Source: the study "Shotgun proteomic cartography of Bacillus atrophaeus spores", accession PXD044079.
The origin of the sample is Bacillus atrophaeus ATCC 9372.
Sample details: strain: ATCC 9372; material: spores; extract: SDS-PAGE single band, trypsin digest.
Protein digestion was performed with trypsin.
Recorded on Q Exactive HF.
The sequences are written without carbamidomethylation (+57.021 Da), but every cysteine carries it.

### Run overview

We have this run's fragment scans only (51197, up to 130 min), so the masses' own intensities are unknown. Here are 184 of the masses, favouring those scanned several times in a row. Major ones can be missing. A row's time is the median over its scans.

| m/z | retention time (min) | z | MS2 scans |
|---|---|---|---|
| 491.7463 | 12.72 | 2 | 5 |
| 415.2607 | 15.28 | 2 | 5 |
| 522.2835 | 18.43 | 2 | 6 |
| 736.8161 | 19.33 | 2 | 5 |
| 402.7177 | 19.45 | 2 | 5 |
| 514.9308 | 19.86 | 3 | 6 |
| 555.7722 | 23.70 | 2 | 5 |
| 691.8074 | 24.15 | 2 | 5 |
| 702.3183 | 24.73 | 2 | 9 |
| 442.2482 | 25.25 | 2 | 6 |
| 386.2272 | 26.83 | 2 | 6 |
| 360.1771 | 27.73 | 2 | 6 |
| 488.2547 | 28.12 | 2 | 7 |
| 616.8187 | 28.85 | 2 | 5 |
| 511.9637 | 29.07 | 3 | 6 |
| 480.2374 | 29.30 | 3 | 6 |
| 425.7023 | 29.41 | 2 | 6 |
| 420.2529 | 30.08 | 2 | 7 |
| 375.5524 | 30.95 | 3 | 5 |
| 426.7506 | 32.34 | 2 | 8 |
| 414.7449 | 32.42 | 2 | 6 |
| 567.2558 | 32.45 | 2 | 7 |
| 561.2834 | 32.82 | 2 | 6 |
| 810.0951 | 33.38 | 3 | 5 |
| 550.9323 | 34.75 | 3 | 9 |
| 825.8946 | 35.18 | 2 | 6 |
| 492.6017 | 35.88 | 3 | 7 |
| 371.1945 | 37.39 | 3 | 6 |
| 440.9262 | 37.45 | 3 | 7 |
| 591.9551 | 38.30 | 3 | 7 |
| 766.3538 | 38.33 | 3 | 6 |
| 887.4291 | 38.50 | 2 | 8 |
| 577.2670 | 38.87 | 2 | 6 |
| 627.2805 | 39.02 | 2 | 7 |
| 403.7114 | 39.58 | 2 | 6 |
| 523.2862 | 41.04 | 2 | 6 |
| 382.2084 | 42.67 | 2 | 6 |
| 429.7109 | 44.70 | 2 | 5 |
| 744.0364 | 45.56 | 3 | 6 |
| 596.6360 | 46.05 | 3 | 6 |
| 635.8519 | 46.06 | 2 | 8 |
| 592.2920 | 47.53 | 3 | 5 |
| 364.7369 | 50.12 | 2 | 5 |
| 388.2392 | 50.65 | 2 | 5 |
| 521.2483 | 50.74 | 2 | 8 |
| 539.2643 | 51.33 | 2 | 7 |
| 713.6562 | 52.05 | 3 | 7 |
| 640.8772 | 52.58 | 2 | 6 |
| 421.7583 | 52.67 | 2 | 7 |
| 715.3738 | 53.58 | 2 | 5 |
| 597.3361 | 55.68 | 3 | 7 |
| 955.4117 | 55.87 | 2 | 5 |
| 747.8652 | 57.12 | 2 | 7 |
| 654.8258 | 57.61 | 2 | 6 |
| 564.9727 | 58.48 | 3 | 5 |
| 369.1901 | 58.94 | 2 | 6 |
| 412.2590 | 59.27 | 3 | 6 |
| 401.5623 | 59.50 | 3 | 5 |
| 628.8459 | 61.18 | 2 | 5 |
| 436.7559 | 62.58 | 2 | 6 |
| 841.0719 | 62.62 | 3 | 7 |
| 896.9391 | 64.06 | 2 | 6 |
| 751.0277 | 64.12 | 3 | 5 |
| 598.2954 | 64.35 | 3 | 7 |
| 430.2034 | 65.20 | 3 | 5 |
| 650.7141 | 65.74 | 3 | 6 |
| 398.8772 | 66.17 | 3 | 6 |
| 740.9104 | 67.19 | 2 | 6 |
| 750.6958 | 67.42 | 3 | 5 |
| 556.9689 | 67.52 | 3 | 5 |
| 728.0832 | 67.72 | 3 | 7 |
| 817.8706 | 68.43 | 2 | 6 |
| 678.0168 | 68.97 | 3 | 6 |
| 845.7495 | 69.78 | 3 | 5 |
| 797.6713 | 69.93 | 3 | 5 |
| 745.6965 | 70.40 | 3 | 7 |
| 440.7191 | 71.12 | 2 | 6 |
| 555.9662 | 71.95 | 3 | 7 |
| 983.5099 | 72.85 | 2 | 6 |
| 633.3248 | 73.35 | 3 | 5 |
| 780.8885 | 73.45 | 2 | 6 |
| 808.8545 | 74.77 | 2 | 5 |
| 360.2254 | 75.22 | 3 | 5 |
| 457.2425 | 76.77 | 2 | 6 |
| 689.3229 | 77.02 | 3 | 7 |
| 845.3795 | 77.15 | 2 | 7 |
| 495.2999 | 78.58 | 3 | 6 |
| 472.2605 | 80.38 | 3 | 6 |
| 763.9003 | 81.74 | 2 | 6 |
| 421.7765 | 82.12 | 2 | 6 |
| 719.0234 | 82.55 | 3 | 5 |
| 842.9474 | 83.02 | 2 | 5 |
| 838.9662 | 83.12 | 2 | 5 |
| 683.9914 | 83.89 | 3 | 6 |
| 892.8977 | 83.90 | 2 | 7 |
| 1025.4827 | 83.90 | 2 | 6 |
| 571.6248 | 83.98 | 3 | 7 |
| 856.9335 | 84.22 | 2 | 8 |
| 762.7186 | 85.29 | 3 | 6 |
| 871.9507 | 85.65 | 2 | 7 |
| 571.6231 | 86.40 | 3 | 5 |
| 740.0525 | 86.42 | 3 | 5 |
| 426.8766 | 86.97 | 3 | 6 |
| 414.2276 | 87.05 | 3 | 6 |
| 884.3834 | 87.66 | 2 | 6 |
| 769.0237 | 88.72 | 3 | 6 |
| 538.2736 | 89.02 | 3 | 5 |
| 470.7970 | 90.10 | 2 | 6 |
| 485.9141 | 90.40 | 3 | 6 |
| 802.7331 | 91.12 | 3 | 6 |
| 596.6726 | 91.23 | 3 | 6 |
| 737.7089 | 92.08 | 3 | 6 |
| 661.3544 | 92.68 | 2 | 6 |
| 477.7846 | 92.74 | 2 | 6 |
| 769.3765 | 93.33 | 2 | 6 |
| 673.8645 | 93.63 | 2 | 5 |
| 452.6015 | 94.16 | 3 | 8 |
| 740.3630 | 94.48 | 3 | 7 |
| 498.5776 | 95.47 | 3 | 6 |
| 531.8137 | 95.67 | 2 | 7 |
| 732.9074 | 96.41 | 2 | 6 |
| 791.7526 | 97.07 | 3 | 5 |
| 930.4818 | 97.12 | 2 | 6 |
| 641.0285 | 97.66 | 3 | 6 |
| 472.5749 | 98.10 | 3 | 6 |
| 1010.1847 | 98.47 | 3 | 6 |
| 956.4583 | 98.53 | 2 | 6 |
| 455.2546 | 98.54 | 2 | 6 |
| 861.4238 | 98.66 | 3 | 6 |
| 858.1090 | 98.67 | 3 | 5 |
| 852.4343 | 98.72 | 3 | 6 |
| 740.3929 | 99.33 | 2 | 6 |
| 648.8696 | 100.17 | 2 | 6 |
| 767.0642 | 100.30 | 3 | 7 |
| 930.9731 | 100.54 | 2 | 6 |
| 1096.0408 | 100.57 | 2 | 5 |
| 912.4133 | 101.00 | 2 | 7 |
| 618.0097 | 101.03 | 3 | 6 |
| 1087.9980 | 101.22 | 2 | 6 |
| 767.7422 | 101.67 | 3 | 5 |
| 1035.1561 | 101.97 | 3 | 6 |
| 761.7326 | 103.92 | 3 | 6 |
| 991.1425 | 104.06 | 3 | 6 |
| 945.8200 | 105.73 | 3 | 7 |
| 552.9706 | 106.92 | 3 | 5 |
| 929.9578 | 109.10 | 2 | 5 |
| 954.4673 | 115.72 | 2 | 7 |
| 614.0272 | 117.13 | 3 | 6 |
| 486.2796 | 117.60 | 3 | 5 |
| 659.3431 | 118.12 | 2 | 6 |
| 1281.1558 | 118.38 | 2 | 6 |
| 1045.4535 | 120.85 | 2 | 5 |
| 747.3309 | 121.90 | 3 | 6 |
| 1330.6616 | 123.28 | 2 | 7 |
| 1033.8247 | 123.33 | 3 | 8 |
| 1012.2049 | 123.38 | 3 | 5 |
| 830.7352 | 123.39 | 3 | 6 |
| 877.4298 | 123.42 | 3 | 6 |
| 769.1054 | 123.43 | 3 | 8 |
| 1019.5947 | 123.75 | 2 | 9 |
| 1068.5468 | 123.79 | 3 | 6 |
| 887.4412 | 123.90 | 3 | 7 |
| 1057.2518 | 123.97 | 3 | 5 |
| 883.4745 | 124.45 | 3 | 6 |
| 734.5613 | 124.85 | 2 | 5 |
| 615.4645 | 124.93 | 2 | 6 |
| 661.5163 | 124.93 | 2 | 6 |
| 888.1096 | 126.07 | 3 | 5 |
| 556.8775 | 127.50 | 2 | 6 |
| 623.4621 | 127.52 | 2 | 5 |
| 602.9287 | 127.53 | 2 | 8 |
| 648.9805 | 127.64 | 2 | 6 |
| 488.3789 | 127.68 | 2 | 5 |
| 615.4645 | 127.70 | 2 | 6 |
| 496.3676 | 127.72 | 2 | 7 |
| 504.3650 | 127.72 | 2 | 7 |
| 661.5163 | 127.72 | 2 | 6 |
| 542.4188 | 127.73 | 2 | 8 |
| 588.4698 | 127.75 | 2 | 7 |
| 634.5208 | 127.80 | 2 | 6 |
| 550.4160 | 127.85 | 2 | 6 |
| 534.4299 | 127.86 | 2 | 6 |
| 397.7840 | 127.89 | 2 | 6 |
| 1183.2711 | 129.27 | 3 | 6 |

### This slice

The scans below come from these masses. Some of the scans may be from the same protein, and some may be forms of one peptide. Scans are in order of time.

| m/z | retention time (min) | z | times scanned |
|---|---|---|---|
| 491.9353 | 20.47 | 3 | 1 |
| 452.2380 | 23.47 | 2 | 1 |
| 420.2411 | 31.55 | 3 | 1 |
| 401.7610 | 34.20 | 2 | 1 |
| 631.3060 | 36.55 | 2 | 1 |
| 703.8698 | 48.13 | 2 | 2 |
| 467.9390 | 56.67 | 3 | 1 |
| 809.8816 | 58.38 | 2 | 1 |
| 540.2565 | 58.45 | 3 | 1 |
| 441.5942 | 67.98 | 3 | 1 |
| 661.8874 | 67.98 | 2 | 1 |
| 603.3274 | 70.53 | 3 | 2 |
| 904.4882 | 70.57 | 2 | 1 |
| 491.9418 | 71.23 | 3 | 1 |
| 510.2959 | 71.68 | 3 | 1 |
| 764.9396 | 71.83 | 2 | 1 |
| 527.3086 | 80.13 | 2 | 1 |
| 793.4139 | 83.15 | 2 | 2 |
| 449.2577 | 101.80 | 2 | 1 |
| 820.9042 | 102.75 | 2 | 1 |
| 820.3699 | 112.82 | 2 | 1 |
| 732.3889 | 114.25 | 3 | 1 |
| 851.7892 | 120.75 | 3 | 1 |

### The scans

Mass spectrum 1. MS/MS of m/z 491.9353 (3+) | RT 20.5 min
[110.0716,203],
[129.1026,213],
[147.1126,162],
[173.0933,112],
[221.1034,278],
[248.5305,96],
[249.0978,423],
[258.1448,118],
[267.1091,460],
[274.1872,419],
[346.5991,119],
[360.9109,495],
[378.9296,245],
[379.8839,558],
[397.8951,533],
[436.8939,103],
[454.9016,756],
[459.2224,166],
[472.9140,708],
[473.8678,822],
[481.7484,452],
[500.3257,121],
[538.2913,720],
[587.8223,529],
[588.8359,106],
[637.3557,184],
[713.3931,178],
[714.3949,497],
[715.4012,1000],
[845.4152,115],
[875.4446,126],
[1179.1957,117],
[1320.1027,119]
Explained peaks: 147.11: y1, 875.44: y7, 481.75: y8²⁺, 538.29: y9²⁺, 587.82: y10²⁺, 637.36: y11²⁺, 129.10: y1-H2O, 258.14: y2-H2O, 173.09: a2
Proposed sequence: EAVVLSGKEREEK, probability 99%
Protein: cysteine desulfurase (BATR1942_11480, A0ABN3ZG14)

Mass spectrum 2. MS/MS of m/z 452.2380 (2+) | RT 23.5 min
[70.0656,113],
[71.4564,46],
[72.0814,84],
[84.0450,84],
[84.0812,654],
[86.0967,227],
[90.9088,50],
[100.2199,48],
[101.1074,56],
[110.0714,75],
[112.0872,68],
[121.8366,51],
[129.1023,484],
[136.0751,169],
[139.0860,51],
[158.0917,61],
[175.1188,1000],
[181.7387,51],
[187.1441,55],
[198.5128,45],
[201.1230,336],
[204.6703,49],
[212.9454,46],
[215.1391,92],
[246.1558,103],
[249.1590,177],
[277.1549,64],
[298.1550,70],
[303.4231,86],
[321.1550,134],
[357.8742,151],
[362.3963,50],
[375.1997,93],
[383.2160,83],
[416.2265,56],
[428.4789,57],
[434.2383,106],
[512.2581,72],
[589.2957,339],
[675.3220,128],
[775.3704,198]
Explained peaks: 175.12: y1, 246.16: y2, 375.20: y3, 589.30: y5, 775.37: y6, 158.09: y1-NH3, 298.16: b2-NH3, 512.26: b4-NH3, 321.16: b5-NH3²⁺, 101.11: a1, 72.08: immonium V, 84.05: immonium E-H2O, 84.08: immonium K-NH3, 112.09: immonium R-NH3
Proposed sequence: KWVDEAR, probability 99%
Protein: cysteine desulfurase (BATR1942_11480, A0ABN3ZG14)

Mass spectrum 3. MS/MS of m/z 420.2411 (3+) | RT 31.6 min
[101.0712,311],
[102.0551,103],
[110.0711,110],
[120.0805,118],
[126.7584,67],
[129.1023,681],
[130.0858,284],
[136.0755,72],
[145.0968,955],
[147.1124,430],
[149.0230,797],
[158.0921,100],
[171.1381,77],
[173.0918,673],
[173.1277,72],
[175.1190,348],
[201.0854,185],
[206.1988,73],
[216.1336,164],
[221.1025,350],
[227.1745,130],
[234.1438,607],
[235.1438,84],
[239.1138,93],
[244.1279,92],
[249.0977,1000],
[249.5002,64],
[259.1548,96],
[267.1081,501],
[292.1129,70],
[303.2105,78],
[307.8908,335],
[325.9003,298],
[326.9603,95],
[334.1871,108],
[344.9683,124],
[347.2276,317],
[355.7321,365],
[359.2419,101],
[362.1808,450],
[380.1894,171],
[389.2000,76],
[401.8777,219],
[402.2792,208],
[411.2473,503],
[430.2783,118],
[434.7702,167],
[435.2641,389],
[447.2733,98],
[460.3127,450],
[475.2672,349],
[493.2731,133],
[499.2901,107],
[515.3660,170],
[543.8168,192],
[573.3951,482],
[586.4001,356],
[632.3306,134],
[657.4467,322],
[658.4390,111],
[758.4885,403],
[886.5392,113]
Explained peaks: 175.12: y1, 303.21: y2, 402.28: y3, 515.37: y4, 586.40: y5, 657.45: y6, 758.49: y7, 886.54: y8, 543.82: y10²⁺, 173.09: b2, 244.13: b3, 158.09: y1-NH3, 434.77: y8-H2O²⁺, 435.26: y8-NH3²⁺, 499.29: y9-H2O²⁺, 145.10: a2, 216.13: a3, 101.07: immonium Q, 102.06: immonium E
Proposed sequence: TAAEQTAAIVKR, probability 99%
Protein: cysteine desulfurase (BATR1942_11480, A0ABN3ZG14)
Looks chimeric with: EHILLSK, 2+, precursor 420.25. Ions: 147.11: y1, 234.14: y2, 267.11: b2, 347.23: y3, 380.19: b3, 460.31: y4, 493.27: b4, 573.40: y5

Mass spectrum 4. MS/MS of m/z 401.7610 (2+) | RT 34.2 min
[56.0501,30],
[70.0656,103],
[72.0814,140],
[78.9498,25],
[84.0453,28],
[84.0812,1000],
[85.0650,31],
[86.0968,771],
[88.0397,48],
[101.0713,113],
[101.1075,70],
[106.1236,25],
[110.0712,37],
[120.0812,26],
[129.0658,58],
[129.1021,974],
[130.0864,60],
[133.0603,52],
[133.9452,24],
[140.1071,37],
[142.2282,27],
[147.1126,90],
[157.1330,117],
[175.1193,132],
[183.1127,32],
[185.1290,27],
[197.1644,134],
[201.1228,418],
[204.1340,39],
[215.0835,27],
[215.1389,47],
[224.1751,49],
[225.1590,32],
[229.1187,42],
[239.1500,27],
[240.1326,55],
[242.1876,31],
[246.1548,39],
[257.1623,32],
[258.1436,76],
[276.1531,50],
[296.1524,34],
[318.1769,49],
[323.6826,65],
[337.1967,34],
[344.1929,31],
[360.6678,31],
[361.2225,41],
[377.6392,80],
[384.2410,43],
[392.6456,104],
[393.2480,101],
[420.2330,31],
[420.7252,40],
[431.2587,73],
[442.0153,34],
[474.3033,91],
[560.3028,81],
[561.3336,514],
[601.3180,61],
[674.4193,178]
Explained peaks: 175.12: y1, 361.22: y3, 474.30: y4, 561.33: y5, 674.42: y6, 242.19: b2, 257.16: y2-NH3, 344.19: y3-NH3, 224.18: b2-H2O, 225.16: b2-NH3, 101.11: a1, 393.25: p-NH3²⁺, 72.08: immonium V, 84.08: immonium K-NH3, 86.10: immonium L/I
Proposed sequence: KLSLSVR, probability 99%
Protein: Carbohydrate ABC transporter (ATP-binding protein) (BATR1942_13625, A0ABN3ZH58)

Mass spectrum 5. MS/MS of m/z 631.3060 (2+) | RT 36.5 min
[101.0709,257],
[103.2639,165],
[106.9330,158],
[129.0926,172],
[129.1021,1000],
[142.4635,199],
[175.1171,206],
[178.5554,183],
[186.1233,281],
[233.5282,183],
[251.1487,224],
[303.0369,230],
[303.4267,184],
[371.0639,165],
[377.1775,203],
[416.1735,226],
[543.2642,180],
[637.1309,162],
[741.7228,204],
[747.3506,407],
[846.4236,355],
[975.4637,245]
Explained peaks: 175.12: y1, 377.18: y3, 747.35: y6, 846.42: y7, 975.46: y8, 416.17: b4, 543.26: y9-H2O²⁺, 101.07: immonium Q
Proposed sequence: ASQEVQEISDR, probability 99%
Protein: Carbohydrate ABC transporter (ATP-binding protein) (BATR1942_13625, A0ABN3ZH58)

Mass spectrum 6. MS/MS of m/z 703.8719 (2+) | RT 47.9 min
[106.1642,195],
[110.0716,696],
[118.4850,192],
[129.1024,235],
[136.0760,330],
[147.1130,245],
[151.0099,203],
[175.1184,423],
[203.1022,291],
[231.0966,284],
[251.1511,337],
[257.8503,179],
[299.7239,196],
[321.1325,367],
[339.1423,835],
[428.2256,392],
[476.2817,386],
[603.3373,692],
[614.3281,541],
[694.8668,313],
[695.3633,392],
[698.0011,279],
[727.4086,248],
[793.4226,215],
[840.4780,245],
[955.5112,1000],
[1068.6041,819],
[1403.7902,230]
Explained peaks: 147.11: y1, 428.23: y4, 614.33: y6, 727.41: y7, 955.51: y9, 1068.60: y10, 603.34: y11²⁺, 339.14: b3, 793.42: b7, 129.10: y1-H2O, 321.13: b3-H2O, 694.87: p-H2O²⁺, 695.36: p-NH3²⁺, 251.15: internal HI, 110.07: immonium H
Proposed sequence: NSHIDLLSVSGHK, probability 99%
Protein: cysteine desulfurase (BATR1942_11480, A0ABN3ZG14)

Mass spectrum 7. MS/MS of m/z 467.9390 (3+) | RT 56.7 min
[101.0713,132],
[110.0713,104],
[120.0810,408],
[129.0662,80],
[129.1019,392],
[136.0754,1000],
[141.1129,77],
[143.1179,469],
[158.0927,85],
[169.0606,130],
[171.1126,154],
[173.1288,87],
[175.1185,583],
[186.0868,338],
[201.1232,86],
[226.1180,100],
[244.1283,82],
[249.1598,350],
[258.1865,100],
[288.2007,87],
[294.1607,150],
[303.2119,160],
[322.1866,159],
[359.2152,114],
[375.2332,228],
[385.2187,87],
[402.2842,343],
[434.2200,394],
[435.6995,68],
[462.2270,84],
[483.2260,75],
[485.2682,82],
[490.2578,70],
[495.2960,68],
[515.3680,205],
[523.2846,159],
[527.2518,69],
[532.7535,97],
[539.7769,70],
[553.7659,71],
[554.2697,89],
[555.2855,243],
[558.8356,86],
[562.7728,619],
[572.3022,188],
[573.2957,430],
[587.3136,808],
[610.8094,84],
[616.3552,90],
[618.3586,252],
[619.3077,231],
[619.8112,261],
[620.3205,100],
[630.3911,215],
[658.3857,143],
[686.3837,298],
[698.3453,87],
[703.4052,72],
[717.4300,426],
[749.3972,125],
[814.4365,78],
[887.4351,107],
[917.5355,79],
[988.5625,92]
Explained peaks: 175.12: y1, 303.21: y2, 402.28: y3, 515.37: y4, 258.19: y4²⁺, 630.39: y5, 717.43: y6, 359.22: y6²⁺, 917.54: y8, 988.56: y9, 558.84: y10²⁺, 616.36: y11²⁺, 171.11: b2, 485.27: b5, 572.30: b6, 887.44: b9, 158.09: y1-NH3, 555.29: b6-NH3, 143.12: a2
Proposed sequence: GLDKASISDIVKR, probability 99%
Protein: TetR family transcriptional regulator (BATR1942_15185, A0ABM5M1F8)

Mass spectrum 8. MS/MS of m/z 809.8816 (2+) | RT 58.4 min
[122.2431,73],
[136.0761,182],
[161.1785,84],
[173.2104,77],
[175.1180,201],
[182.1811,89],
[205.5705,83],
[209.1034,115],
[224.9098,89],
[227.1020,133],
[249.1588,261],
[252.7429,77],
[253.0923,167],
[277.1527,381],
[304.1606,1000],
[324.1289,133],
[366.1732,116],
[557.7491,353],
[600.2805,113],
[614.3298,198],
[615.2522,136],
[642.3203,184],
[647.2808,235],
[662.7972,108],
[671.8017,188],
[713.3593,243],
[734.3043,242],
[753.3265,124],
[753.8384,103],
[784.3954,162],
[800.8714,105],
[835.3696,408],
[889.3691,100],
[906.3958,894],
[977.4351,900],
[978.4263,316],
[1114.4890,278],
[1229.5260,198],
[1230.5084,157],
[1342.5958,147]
Explained peaks: 175.12: y1, 304.16: y2, 647.28: y5, 734.30: y6, 835.37: y7, 906.40: y8, 977.44: y9, 1114.49: y10, 557.75: y10²⁺, 1229.53: y11, 615.25: y11²⁺, 1342.60: y12, 671.80: y12²⁺, 753.33: y13²⁺, 277.15: b2, 642.32: b5, 713.36: b6, 784.40: b7, 889.37: y8-NH3, 662.80: y12-H2O²⁺, 249.16: a2, 614.33: a5, 800.87: p-H2O²⁺, 209.10: internal HA, 253.09: internal DH, 324.13: internal DHA, 366.17: internal LDH, 136.08: immonium Y
Proposed sequence: IYLDHAATSPMDER, probability 99%
Protein: cysteine desulfurase (BATR1942_11480, A0ABN3ZG14)

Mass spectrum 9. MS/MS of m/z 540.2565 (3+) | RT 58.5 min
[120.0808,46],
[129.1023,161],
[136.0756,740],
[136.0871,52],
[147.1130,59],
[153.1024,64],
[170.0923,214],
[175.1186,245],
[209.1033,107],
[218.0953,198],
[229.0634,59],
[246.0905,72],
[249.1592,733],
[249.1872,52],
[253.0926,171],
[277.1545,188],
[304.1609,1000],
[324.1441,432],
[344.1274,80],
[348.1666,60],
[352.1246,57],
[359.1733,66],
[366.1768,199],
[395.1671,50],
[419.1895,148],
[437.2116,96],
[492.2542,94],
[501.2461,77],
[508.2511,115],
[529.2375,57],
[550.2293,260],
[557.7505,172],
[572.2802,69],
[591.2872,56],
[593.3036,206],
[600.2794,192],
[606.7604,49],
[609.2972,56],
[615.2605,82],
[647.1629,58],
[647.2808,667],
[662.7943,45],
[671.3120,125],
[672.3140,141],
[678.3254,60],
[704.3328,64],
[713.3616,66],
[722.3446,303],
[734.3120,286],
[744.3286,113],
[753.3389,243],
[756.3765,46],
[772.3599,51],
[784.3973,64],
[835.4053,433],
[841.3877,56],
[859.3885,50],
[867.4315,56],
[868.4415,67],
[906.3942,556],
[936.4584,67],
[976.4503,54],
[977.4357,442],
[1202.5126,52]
Same neutral mass as scan 8, at another charge and at about the same time. Recurring here: that scan's y2, y5, y6, y8, y9, y10²⁺, y11²⁺ and y13²⁺.
Explained peaks: 175.12: y1, 304.16: y2, 419.19: y3, 550.23: y4, 647.28: y5, 324.14: y5²⁺, 734.31: y6, 906.39: y8, 977.44: y9, 557.75: y10²⁺, 615.26: y11²⁺, 753.34: y13²⁺, 277.15: b2, 713.36: b6, 784.40: b7, 662.79: y12-H2O²⁺, 744.33: y13-H2O²⁺, 867.43: b8-H2O, 249.16: a2, 209.10: internal HA, 253.09: internal DH, 344.13: internal PMD, 366.18: internal LDH, 395.17: internal DHAA, 437.21: internal LDHA, 529.24: internal YLDH, 136.08: immonium Y
Proposed sequence: IYLDHAATSPMDER, probability 99%
Protein: cysteine desulfurase (BATR1942_11480, A0ABN3ZG14)
Looks chimeric with: NMLETGYPR, 2+, precursor 540.76. Ions: 246.09: b2, 359.17: b3, 492.25: y4, 593.30: y5, 722.34: y6

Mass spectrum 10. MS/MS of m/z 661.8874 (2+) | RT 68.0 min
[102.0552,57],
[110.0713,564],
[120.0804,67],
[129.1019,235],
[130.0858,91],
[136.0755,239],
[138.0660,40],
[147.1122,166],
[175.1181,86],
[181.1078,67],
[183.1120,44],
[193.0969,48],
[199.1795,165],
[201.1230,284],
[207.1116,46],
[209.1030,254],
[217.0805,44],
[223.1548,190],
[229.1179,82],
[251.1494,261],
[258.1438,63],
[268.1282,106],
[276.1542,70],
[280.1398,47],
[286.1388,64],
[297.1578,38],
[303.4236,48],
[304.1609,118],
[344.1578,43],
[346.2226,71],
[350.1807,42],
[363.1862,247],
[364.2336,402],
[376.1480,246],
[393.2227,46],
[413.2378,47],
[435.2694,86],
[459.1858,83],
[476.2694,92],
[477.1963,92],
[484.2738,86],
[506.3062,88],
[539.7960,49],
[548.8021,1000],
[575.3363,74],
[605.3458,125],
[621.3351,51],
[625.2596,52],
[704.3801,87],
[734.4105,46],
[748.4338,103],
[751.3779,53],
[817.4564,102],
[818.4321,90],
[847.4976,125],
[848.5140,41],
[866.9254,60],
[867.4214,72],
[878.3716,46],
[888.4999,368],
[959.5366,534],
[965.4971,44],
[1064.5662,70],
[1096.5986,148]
Explained peaks: 147.11: y1, 276.15: y2, 363.19: y3, 476.27: y4, 575.34: y5, 704.38: y6, 817.46: y7, 888.50: y8, 959.54: y9, 1096.60: y10, 548.80: y10²⁺, 605.35: y11²⁺, 364.23: b3, 435.27: b4, 506.31: b5, 748.43: b7, 847.50: b8, 129.10: y1-H2O, 130.09: y1-NH3, 258.14: y2-H2O, 539.80: y10-H2O²⁺, 346.22: b3-H2O, 199.18: a2, 181.11: internal HA-CO, 183.11: internal IS-H2O, 201.12: internal IS, 209.10: internal HA, 217.08: internal SE, 223.15: internal LH-CO, 229.12: internal EV, 251.15: internal LH, 280.14: internal HAA, 393.22: internal LHAA, 413.24: internal AIEV, 102.06: immonium E, 110.07: immonium H
Proposed sequence: ILHAAIEVISEK, probability 99%
Protein: TetR family transcriptional regulator (BATR1942_15185, A0ABM5M1F8)

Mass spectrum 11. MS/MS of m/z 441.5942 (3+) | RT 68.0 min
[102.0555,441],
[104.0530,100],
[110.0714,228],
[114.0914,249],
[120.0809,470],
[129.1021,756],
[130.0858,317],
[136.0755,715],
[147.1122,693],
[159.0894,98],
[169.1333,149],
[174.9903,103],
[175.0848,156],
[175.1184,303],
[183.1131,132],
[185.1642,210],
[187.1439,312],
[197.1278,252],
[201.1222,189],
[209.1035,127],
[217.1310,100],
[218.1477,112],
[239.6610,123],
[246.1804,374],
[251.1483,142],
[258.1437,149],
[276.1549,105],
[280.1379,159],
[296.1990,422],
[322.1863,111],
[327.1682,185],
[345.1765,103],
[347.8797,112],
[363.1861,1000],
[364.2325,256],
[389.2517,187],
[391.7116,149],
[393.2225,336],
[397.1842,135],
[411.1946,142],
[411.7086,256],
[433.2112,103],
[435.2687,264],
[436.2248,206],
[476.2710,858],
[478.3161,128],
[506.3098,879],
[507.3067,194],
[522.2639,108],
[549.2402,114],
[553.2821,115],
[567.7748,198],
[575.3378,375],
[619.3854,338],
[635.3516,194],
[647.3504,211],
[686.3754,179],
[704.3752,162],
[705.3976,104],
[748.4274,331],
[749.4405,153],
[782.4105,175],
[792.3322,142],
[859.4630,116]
The same neutral mass as scan 10, in a different charge state and at about the same time. The peaks in common include scan 10's b5, b7, y1, y2, y3, y4, y5 and y6.
Explained peaks: 147.11: y1, 276.15: y2, 363.19: y3, 476.27: y4, 575.34: y5, 704.38: y6, 364.23: b3, 435.27: b4, 506.31: b5, 619.39: b6, 748.43: b7, 129.10: y1-H2O, 130.09: y1-NH3, 258.14: y2-H2O, 345.18: y3-H2O, 686.38: y6-H2O, 280.14: internal HAA, 322.19: internal LHA, 393.22: internal LHAA, 102.06: immonium E, 110.07: immonium H
Proposed sequence: ILHAAIEVISEK, probability 99%
Protein: TetR family transcriptional regulator (BATR1942_15185, A0ABM5M1F8)

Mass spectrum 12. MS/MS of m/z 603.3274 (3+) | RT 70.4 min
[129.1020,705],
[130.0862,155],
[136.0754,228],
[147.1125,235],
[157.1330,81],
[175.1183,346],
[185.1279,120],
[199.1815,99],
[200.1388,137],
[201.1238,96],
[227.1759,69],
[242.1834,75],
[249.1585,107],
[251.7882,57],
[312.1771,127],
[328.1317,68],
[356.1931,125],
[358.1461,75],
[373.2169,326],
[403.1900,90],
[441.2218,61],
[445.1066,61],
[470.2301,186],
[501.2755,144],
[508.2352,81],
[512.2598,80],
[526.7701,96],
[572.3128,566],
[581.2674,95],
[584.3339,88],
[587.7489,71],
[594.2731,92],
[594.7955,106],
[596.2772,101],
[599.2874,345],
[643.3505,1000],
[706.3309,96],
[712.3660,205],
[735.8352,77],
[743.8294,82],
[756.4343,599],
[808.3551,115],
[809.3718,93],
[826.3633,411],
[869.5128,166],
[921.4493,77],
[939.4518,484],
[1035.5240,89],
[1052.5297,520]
Explained peaks: 175.12: y1, 373.22: y3, 501.28: y4, 572.31: y5, 643.35: y6, 756.43: y7, 869.51: y8, 826.36: b7, 939.45: b8, 470.23: b8²⁺, 1052.53: b9, 526.77: b9²⁺, 356.19: y3-NH3, 596.28: b5-H2O, 808.36: b7-H2O, 921.45: b8-H2O, 201.12: a2, 157.13: internal IA-CO, 185.13: internal IA, 199.18: internal LL-CO, 227.18: internal LL
Proposed sequence: EVDRNPDLLIAAQPTR, probability 99%
Protein: Carbohydrate ABC transporter (ATP-binding protein) (BATR1942_13625, A0ABN3ZH58)

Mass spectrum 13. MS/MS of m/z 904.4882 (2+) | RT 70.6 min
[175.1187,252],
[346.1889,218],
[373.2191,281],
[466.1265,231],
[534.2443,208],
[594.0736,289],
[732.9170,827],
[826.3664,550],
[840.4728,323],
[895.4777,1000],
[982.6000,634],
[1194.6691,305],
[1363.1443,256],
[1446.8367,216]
Same neutral mass as scan 12, at another charge and at about the same time. Recurring here: scan 12's b7, y1 and y3.
Explained peaks: 175.12: y1, 373.22: y3, 982.60: y9, 732.92: y13²⁺, 826.37: b7, 895.48: p-H2O²⁺
Proposed sequence: EVDRNPDLLIAAQPTR, probability 90%
Protein: Carbohydrate ABC transporter (ATP-binding protein) (BATR1942_13625, A0ABN3ZH58)

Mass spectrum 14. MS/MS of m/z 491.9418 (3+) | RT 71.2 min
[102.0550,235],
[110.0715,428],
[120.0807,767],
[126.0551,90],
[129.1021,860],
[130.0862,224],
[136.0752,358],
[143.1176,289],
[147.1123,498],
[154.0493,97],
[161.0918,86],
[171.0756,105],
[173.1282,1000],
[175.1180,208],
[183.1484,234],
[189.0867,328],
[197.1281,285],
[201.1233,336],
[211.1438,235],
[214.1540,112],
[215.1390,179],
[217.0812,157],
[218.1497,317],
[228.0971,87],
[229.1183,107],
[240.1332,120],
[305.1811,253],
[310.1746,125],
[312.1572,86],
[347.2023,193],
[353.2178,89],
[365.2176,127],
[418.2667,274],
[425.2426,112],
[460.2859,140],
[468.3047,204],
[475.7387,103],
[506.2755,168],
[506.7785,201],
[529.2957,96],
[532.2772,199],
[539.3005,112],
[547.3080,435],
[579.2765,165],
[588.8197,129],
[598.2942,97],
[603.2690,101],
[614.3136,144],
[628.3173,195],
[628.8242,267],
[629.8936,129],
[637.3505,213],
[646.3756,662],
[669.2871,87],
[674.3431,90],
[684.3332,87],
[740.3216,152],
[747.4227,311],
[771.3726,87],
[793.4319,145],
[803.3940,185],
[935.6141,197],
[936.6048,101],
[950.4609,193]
Explained peaks: 147.11: y1, 803.39: y7, 950.46: y8, 475.74: y8²⁺, 532.28: y9²⁺, 588.82: y10²⁺, 637.35: y11²⁺, 201.12: b2, 129.10: y1-H2O, 130.09: y1-NH3, 628.82: y11-NH3²⁺, 173.13: a2, 102.06: immonium E, 120.08: immonium F
Proposed sequence: LSPLLFGGEQERK, probability 90%
Protein: cysteine desulfurase (BATR1942_11480, A0ABN3ZG14)
Looks chimeric with: EKLENLTVELSAK, 3+, precursor 491.94. Ions: 218.15: y2, 305.18: y3, 418.27: y4, 547.31: y5, 614.31: b5, 646.38: y6, 747.42: y7

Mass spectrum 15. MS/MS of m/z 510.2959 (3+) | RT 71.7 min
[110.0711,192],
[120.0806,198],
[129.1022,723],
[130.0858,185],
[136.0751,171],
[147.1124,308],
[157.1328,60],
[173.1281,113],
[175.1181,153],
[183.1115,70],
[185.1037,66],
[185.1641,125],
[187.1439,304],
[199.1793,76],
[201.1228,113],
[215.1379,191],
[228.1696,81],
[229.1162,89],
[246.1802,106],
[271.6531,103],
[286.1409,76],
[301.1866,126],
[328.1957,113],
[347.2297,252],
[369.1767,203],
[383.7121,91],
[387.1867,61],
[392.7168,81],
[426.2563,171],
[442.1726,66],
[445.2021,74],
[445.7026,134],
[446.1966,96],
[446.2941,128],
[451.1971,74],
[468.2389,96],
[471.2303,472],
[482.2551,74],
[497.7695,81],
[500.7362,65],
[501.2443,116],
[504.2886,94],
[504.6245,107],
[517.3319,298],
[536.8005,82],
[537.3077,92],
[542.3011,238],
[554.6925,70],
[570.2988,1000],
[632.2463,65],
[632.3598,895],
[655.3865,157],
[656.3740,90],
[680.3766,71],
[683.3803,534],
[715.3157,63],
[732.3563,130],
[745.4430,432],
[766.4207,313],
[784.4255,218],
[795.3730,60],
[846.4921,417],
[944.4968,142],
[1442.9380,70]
Explained peaks: 147.11: y1, 246.18: y2, 347.23: y3, 446.29: y4, 517.33: y5, 632.36: y6, 745.44: y7, 846.49: y8, 471.23: b4, 570.30: b5, 683.38: b6, 784.43: b7, 392.72: b7²⁺, 129.10: y1-H2O, 130.09: y1-NH3, 228.17: y2-H2O, 215.14: y4-NH3²⁺, 766.42: b7-H2O, 383.71: b7-H2O²⁺, 497.77: b9-H2O²⁺, 542.30: a5, 655.39: a6, 504.29: p-H2O³⁺, 173.13: internal VT-CO, 183.11: internal VT-H2O, 201.12: internal VT, 229.12: internal EV, 286.14: internal GEV, 387.19: internal DAVT, 504.62: p-H2O³⁺ 13C
Proposed sequence: QRGEVLTLDAVTVK, probability 99%
Protein: Carbohydrate ABC transporter (ATP-binding protein) (BATR1942_13625, A0ABN3ZH58)

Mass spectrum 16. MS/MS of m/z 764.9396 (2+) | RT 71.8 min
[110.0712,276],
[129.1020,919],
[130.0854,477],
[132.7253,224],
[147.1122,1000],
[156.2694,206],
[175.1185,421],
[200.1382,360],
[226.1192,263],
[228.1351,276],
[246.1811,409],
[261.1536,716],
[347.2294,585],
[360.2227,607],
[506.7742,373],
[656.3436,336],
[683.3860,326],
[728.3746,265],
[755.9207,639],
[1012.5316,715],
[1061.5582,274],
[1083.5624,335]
The same neutral mass as scan 15, in a different charge state and at about the same time. Recurring here: scan 15's b6, y1, y2 and y3.
Explained peaks: 147.11: y1, 246.18: y2, 347.23: y3, 683.39: b6, 1012.53: b9, 506.77: b9²⁺, 1083.56: b10, 129.10: y1-H2O, 130.09: y1-NH3, 755.92: p-H2O²⁺
Proposed sequence: QRGEVLTLDAVTVK, probability 90%
Protein: Carbohydrate ABC transporter (ATP-binding protein) (BATR1942_13625, A0ABN3ZH58)

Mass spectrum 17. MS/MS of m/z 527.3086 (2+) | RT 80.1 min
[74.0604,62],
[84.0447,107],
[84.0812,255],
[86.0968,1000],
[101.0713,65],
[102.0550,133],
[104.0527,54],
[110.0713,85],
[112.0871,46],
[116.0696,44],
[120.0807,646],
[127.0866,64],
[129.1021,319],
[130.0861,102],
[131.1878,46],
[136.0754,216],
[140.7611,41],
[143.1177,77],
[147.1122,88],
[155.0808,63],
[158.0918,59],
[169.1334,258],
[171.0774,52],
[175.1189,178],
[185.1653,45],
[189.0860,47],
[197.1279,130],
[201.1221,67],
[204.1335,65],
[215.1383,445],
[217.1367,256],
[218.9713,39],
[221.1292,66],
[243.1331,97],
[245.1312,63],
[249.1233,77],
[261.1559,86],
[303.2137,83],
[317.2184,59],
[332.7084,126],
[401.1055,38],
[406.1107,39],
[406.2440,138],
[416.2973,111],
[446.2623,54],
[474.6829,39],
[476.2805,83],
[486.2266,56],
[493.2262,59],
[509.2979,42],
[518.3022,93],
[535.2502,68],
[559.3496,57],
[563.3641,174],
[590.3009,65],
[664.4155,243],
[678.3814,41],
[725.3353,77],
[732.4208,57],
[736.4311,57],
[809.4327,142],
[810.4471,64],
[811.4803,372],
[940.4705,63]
Explained peaks: 175.12: y1, 303.21: y2, 416.30: y3, 563.36: y4, 664.42: y5, 332.71: y5²⁺, 811.48: y6, 406.24: y6²⁺, 243.13: b2, 158.09: y1-NH3, 102.06: a1, 215.14: a2, 518.30: p-H2O²⁺, 221.13: internal FT-CO, 249.12: internal FT, 74.06: immonium T, 84.04: immonium E-H2O, 84.08: immonium K-NH3, 86.10: immonium L/I, 112.09: immonium R-NH3, 120.08: immonium F
Proposed sequence: EIFTFLKR, probability 99%
Protein: TetR family transcriptional regulator (BATR1942_15185, A0ABM5M1F8)

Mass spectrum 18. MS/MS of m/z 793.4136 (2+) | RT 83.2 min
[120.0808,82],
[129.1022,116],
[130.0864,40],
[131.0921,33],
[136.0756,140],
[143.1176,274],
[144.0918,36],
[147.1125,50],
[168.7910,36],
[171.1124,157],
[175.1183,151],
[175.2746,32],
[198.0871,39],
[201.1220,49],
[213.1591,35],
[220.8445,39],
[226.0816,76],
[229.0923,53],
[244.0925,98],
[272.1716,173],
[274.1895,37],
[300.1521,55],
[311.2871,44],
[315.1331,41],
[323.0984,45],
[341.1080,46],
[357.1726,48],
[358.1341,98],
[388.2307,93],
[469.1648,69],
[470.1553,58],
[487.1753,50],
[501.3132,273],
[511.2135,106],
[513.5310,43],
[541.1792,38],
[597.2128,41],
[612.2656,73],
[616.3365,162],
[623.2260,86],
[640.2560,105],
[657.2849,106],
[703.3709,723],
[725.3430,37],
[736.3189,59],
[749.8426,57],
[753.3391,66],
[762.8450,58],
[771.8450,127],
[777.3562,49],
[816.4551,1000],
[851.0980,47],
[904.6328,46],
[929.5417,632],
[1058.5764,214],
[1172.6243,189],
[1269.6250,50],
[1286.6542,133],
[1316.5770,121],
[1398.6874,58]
Explained peaks: 175.12: y1, 274.19: y2, 388.23: y3, 501.31: y4, 616.34: y5, 703.37: y6, 816.46: y7, 929.54: y8, 1058.58: y9, 1172.62: y10, 1286.65: y11, 171.11: b2, 300.15: b3, 657.28: b6, 1269.63: y11-NH3, 1398.69: y12-NH3, 511.21: b5-NH3, 640.26: b6-NH3, 753.34: b7-NH3, 143.12: a2, 201.12: internal IS, 226.08: internal EN-H2O, 229.09: internal NN, 244.09: internal EN, 358.13: internal ENN, 487.18: internal ENNE
Proposed sequence: AVENNEIISDINVR, probability 99%
Protein: TetR family transcriptional regulator (BATR1942_15185, A0ABM5M1F8)

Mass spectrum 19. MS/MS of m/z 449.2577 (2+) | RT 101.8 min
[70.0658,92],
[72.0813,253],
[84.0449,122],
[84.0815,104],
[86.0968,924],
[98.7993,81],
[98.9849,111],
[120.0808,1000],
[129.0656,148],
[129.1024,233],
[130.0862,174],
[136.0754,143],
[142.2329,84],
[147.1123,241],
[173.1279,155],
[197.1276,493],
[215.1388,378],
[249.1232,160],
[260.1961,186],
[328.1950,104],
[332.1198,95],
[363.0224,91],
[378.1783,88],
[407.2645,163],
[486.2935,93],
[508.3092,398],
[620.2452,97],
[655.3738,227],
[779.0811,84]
Against scan 17, the neutral mass is about 156.10 Da lighter. Shifted by that mass: scan 17's y2 to 147.11 (y1 here), y3 to 260.20 (y2 here), y4 to 407.26 (y3 here), y5 to 508.31 (y4 here), y6 to 655.37 (y5 here).
Explained peaks: 147.11: y1, 260.20: y2, 407.26: y3, 508.31: y4, 655.37: y5, 328.20: y5²⁺, 129.10: y1-H2O, 130.09: y1-NH3, 215.14: a2, 249.12: internal FT, 84.04: immonium E-H2O, 84.08: immonium K-NH3, 86.10: immonium L/I, 120.08: immonium F
Proposed sequence: EIFTFLK, probability 99%
Protein: TetR family transcriptional regulator (BATR1942_15185, A0ABM5M1F8)

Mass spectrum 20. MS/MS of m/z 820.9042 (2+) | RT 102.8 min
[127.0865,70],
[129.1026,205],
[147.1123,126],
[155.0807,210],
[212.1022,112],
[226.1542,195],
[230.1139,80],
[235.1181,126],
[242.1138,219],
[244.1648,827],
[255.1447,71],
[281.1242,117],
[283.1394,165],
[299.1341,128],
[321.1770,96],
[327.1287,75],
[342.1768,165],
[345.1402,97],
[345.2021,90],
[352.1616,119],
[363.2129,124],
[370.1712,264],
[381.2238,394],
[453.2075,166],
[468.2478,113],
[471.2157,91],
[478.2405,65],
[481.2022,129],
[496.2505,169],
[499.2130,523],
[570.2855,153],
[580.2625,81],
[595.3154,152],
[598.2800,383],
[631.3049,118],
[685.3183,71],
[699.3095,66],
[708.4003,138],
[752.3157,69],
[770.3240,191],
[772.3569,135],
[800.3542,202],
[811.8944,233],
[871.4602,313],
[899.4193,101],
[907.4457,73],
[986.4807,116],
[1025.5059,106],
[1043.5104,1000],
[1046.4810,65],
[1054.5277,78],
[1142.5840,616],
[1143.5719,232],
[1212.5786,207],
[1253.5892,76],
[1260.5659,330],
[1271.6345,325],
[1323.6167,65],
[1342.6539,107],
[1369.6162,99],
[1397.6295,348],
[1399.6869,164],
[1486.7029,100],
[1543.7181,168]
Explained peaks: 147.11: y1, 321.18: y3, 468.25: y4, 631.30: y5, 907.45: y7, 1054.53: y8, 1212.58: y10, 230.11: b3, 129.10: y1-H2O, 598.28: y10-NH3²⁺, 1323.62: y11-NH3, 212.10: b3-H2O, 283.14: b4-H2O, 811.89: p-H2O²⁺
Proposed sequence: AGTAQGTFYLYFSSK, probability 99%
Protein: TetR family transcriptional regulator (BATR1942_15185, A0ABM5M1F8)

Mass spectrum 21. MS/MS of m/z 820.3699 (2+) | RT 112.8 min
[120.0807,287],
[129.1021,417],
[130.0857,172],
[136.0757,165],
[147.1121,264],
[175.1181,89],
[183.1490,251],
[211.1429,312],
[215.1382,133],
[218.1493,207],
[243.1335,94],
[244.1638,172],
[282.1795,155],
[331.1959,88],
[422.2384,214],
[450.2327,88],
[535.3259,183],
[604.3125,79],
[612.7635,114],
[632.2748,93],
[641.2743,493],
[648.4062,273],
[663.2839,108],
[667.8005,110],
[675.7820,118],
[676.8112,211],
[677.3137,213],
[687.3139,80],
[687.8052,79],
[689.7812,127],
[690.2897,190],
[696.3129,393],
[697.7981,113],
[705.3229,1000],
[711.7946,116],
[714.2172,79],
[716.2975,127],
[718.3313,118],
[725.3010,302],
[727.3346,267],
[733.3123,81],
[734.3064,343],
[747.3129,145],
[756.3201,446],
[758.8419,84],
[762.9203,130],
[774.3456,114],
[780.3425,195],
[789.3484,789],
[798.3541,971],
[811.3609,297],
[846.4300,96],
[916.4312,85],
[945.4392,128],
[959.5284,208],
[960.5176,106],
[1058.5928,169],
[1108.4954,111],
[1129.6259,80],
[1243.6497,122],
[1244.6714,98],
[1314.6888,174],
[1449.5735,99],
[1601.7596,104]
Explained peaks: nothing assigned
Proposed sequence: no reliable match

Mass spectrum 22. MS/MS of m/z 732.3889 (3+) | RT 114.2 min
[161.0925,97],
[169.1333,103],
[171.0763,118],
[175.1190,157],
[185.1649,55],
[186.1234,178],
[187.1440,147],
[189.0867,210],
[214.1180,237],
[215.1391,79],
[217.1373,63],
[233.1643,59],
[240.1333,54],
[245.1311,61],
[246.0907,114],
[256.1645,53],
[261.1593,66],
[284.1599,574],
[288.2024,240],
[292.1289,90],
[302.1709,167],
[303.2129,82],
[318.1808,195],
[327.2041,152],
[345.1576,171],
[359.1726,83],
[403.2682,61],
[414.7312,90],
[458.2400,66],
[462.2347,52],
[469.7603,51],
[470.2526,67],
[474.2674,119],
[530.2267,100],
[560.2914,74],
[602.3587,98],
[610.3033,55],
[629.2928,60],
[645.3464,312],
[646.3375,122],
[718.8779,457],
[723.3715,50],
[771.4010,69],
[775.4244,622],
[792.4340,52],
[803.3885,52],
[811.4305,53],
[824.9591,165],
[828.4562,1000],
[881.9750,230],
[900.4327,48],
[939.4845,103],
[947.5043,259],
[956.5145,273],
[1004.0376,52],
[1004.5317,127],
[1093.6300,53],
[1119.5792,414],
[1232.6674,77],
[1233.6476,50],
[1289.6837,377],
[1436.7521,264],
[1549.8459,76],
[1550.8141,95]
Explained peaks: 175.12: y1, 288.20: y2, 474.27: y4, 602.36: y5, 828.46: y7, 414.73: y7²⁺, 956.51: y8, 1119.58: y9, 560.29: y9²⁺, 1232.67: y10, 1289.68: y11, 645.35: y11²⁺, 1436.75: y12, 718.88: y12²⁺, 1549.85: y13, 775.42: y13²⁺, 824.96: y14²⁺, 881.98: y15²⁺, 947.50: y16²⁺, 1004.04: y17²⁺, 189.09: b2, 302.17: b3, 811.43: y7-NH3, 939.48: y8-NH3, 469.76: y8-H2O²⁺, 470.25: y8-NH3²⁺, 171.08: b2-H2O, 284.16: b3-H2O, 530.23: b5-NH3, 629.29: b6-NH3, 161.09: a2, 186.12: internal KG, 187.14: internal TL-CO, 214.12: internal NV, 215.14: internal TL, 217.14: internal LM-CO, 233.16: internal LF-CO, 245.13: internal LM, 246.09: internal MN, 261.16: internal LF, 292.13: internal YQ, 318.18: internal LFG, 327.20: internal NVL, 345.16: internal MNV, 359.17: internal LMN, 458.24: internal LMNV, 462.23: internal GLYQ
Proposed sequence: STLMNVLFGLYQPEKGEIR, probability 99%
Protein: Carbohydrate ABC transporter (ATP-binding protein) (BATR1942_13625, A0ABN3ZH58)

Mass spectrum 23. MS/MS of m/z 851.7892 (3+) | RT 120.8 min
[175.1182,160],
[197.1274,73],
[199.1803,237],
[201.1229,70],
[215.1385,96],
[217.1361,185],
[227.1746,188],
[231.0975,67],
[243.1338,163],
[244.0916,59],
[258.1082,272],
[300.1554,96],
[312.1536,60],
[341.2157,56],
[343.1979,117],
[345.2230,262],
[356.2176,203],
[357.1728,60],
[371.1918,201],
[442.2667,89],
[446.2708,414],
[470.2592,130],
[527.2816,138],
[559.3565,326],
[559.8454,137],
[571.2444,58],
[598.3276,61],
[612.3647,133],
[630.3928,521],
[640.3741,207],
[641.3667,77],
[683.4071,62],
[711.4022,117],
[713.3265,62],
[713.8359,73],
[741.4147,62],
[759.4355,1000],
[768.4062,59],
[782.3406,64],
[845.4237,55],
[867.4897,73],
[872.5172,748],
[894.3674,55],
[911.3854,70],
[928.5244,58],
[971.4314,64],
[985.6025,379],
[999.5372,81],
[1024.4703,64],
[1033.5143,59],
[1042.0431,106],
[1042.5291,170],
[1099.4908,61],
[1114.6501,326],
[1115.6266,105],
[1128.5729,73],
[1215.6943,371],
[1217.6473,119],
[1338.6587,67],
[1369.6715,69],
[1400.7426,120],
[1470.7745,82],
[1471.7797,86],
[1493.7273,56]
Explained peaks: 175.12: y1, 345.22: y3, 446.27: y4, 559.36: y5, 630.39: y6, 759.44: y7, 872.52: y8, 985.60: y9, 1114.65: y10, 1215.69: y11, 258.11: b3, 371.19: b4, 470.26: b5, 527.28: b6, 711.40: b8, 867.49: b10, 1338.66: b15, 343.20: a4, 442.27: a5, 683.41: a8, 197.13: internal IT-H2O, 199.18: internal LI-CO, 215.14: internal IT, 227.17: internal LI, 231.10: internal TE, 243.13: internal EI, 300.16: internal GEI, 341.22: internal VGIA, 356.22: internal ELI
Proposed sequence: AGEIVGIAGVDGNGQTELIEAITGLR, probability 99%
Protein: Carbohydrate ABC transporter (ATP-binding protein) (BATR1942_13625, A0ABN3ZH58)

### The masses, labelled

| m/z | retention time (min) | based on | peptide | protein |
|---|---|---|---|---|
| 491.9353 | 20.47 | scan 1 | EAVVLSGKEREEK | cysteine desulfurase (A0ABN3ZG14) |
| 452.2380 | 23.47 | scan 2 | KWVDEAR | cysteine desulfurase (A0ABN3ZG14) |
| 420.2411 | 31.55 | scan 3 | TAAEQTAAIVKR | cysteine desulfurase (A0ABN3ZG14) |
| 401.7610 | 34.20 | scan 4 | KLSLSVR | Carbohydrate ABC transporter (ATP-binding protein) (A0ABN3ZH58) |
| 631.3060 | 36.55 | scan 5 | ASQEVQEISDR | Carbohydrate ABC transporter (ATP-binding protein) (A0ABN3ZH58) |
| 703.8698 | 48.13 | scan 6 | NSHIDLLSVSGHK | cysteine desulfurase (A0ABN3ZG14) |
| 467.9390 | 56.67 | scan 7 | GLDKASISDIVKR | TetR family transcriptional regulator (A0ABM5M1F8) |
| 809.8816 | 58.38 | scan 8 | IYLDHAATSPMDER | cysteine desulfurase (A0ABN3ZG14) |
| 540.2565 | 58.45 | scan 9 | IYLDHAATSPMDER | cysteine desulfurase (A0ABN3ZG14) |
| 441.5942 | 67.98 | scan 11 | ILHAAIEVISEK | TetR family transcriptional regulator (A0ABM5M1F8) |
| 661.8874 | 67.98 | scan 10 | ILHAAIEVISEK | TetR family transcriptional regulator (A0ABM5M1F8) |
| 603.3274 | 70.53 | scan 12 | EVDRNPDLLIAAQPTR | Carbohydrate ABC transporter (ATP-binding protein) (A0ABN3ZH58) |
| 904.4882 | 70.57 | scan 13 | EVDRNPDLLIAAQPTR | Carbohydrate ABC transporter (ATP-binding protein) (A0ABN3ZH58) |
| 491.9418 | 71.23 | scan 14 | LSPLLFGGEQERK | cysteine desulfurase (A0ABN3ZG14) |
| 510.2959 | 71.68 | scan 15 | QRGEVLTLDAVTVK | Carbohydrate ABC transporter (ATP-binding protein) (A0ABN3ZH58) |
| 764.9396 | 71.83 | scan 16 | QRGEVLTLDAVTVK | Carbohydrate ABC transporter (ATP-binding protein) (A0ABN3ZH58) |
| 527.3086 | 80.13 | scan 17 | EIFTFLKR | TetR family transcriptional regulator (A0ABM5M1F8) |
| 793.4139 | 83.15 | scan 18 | AVENNEIISDINVR | TetR family transcriptional regulator (A0ABM5M1F8) |
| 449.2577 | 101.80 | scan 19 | EIFTFLK | TetR family transcriptional regulator (A0ABM5M1F8) |
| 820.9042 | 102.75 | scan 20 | AGTAQGTFYLYFSSK | TetR family transcriptional regulator (A0ABM5M1F8) |
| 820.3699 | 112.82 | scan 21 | unlabelled | - |
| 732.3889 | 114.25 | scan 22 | STLMNVLFGLYQPEKGEIR | Carbohydrate ABC transporter (ATP-binding protein) (A0ABN3ZH58) |
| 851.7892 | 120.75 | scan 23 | AGEIVGIAGVDGNGQTELIEAITGLR | Carbohydrate ABC transporter (ATP-binding protein) (A0ABN3ZH58) |

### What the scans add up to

- Scans 1, 2, 3, 6, 8, 9 and 14: 6 peptides of cysteine desulfurase (BATR1942_11480, A0ABN3ZG14). These scans cover residues 4-17, 45-51, 190-202, 220-232, 248-260 and 366-377 of its 379 residues.
- Scans 4, 5, 12, 13, 15, 16, 22 and 23: 6 peptides of Carbohydrate ABC transporter (ATP-binding protein) (BATR1942_13625, A0ABN3ZH58). These scans cover residues 44-62, 117-127, 252-265, 275-307 and 415-430 of its 510 residues.
- Scans 7, 10, 11, 17, 18, 19 and 20: 6 peptides of TetR family transcriptional regulator (BATR1942_15185, A0ABM5M1F8). These scans cover residues 12-51, 136-149 and 182-189 of its 194 residues.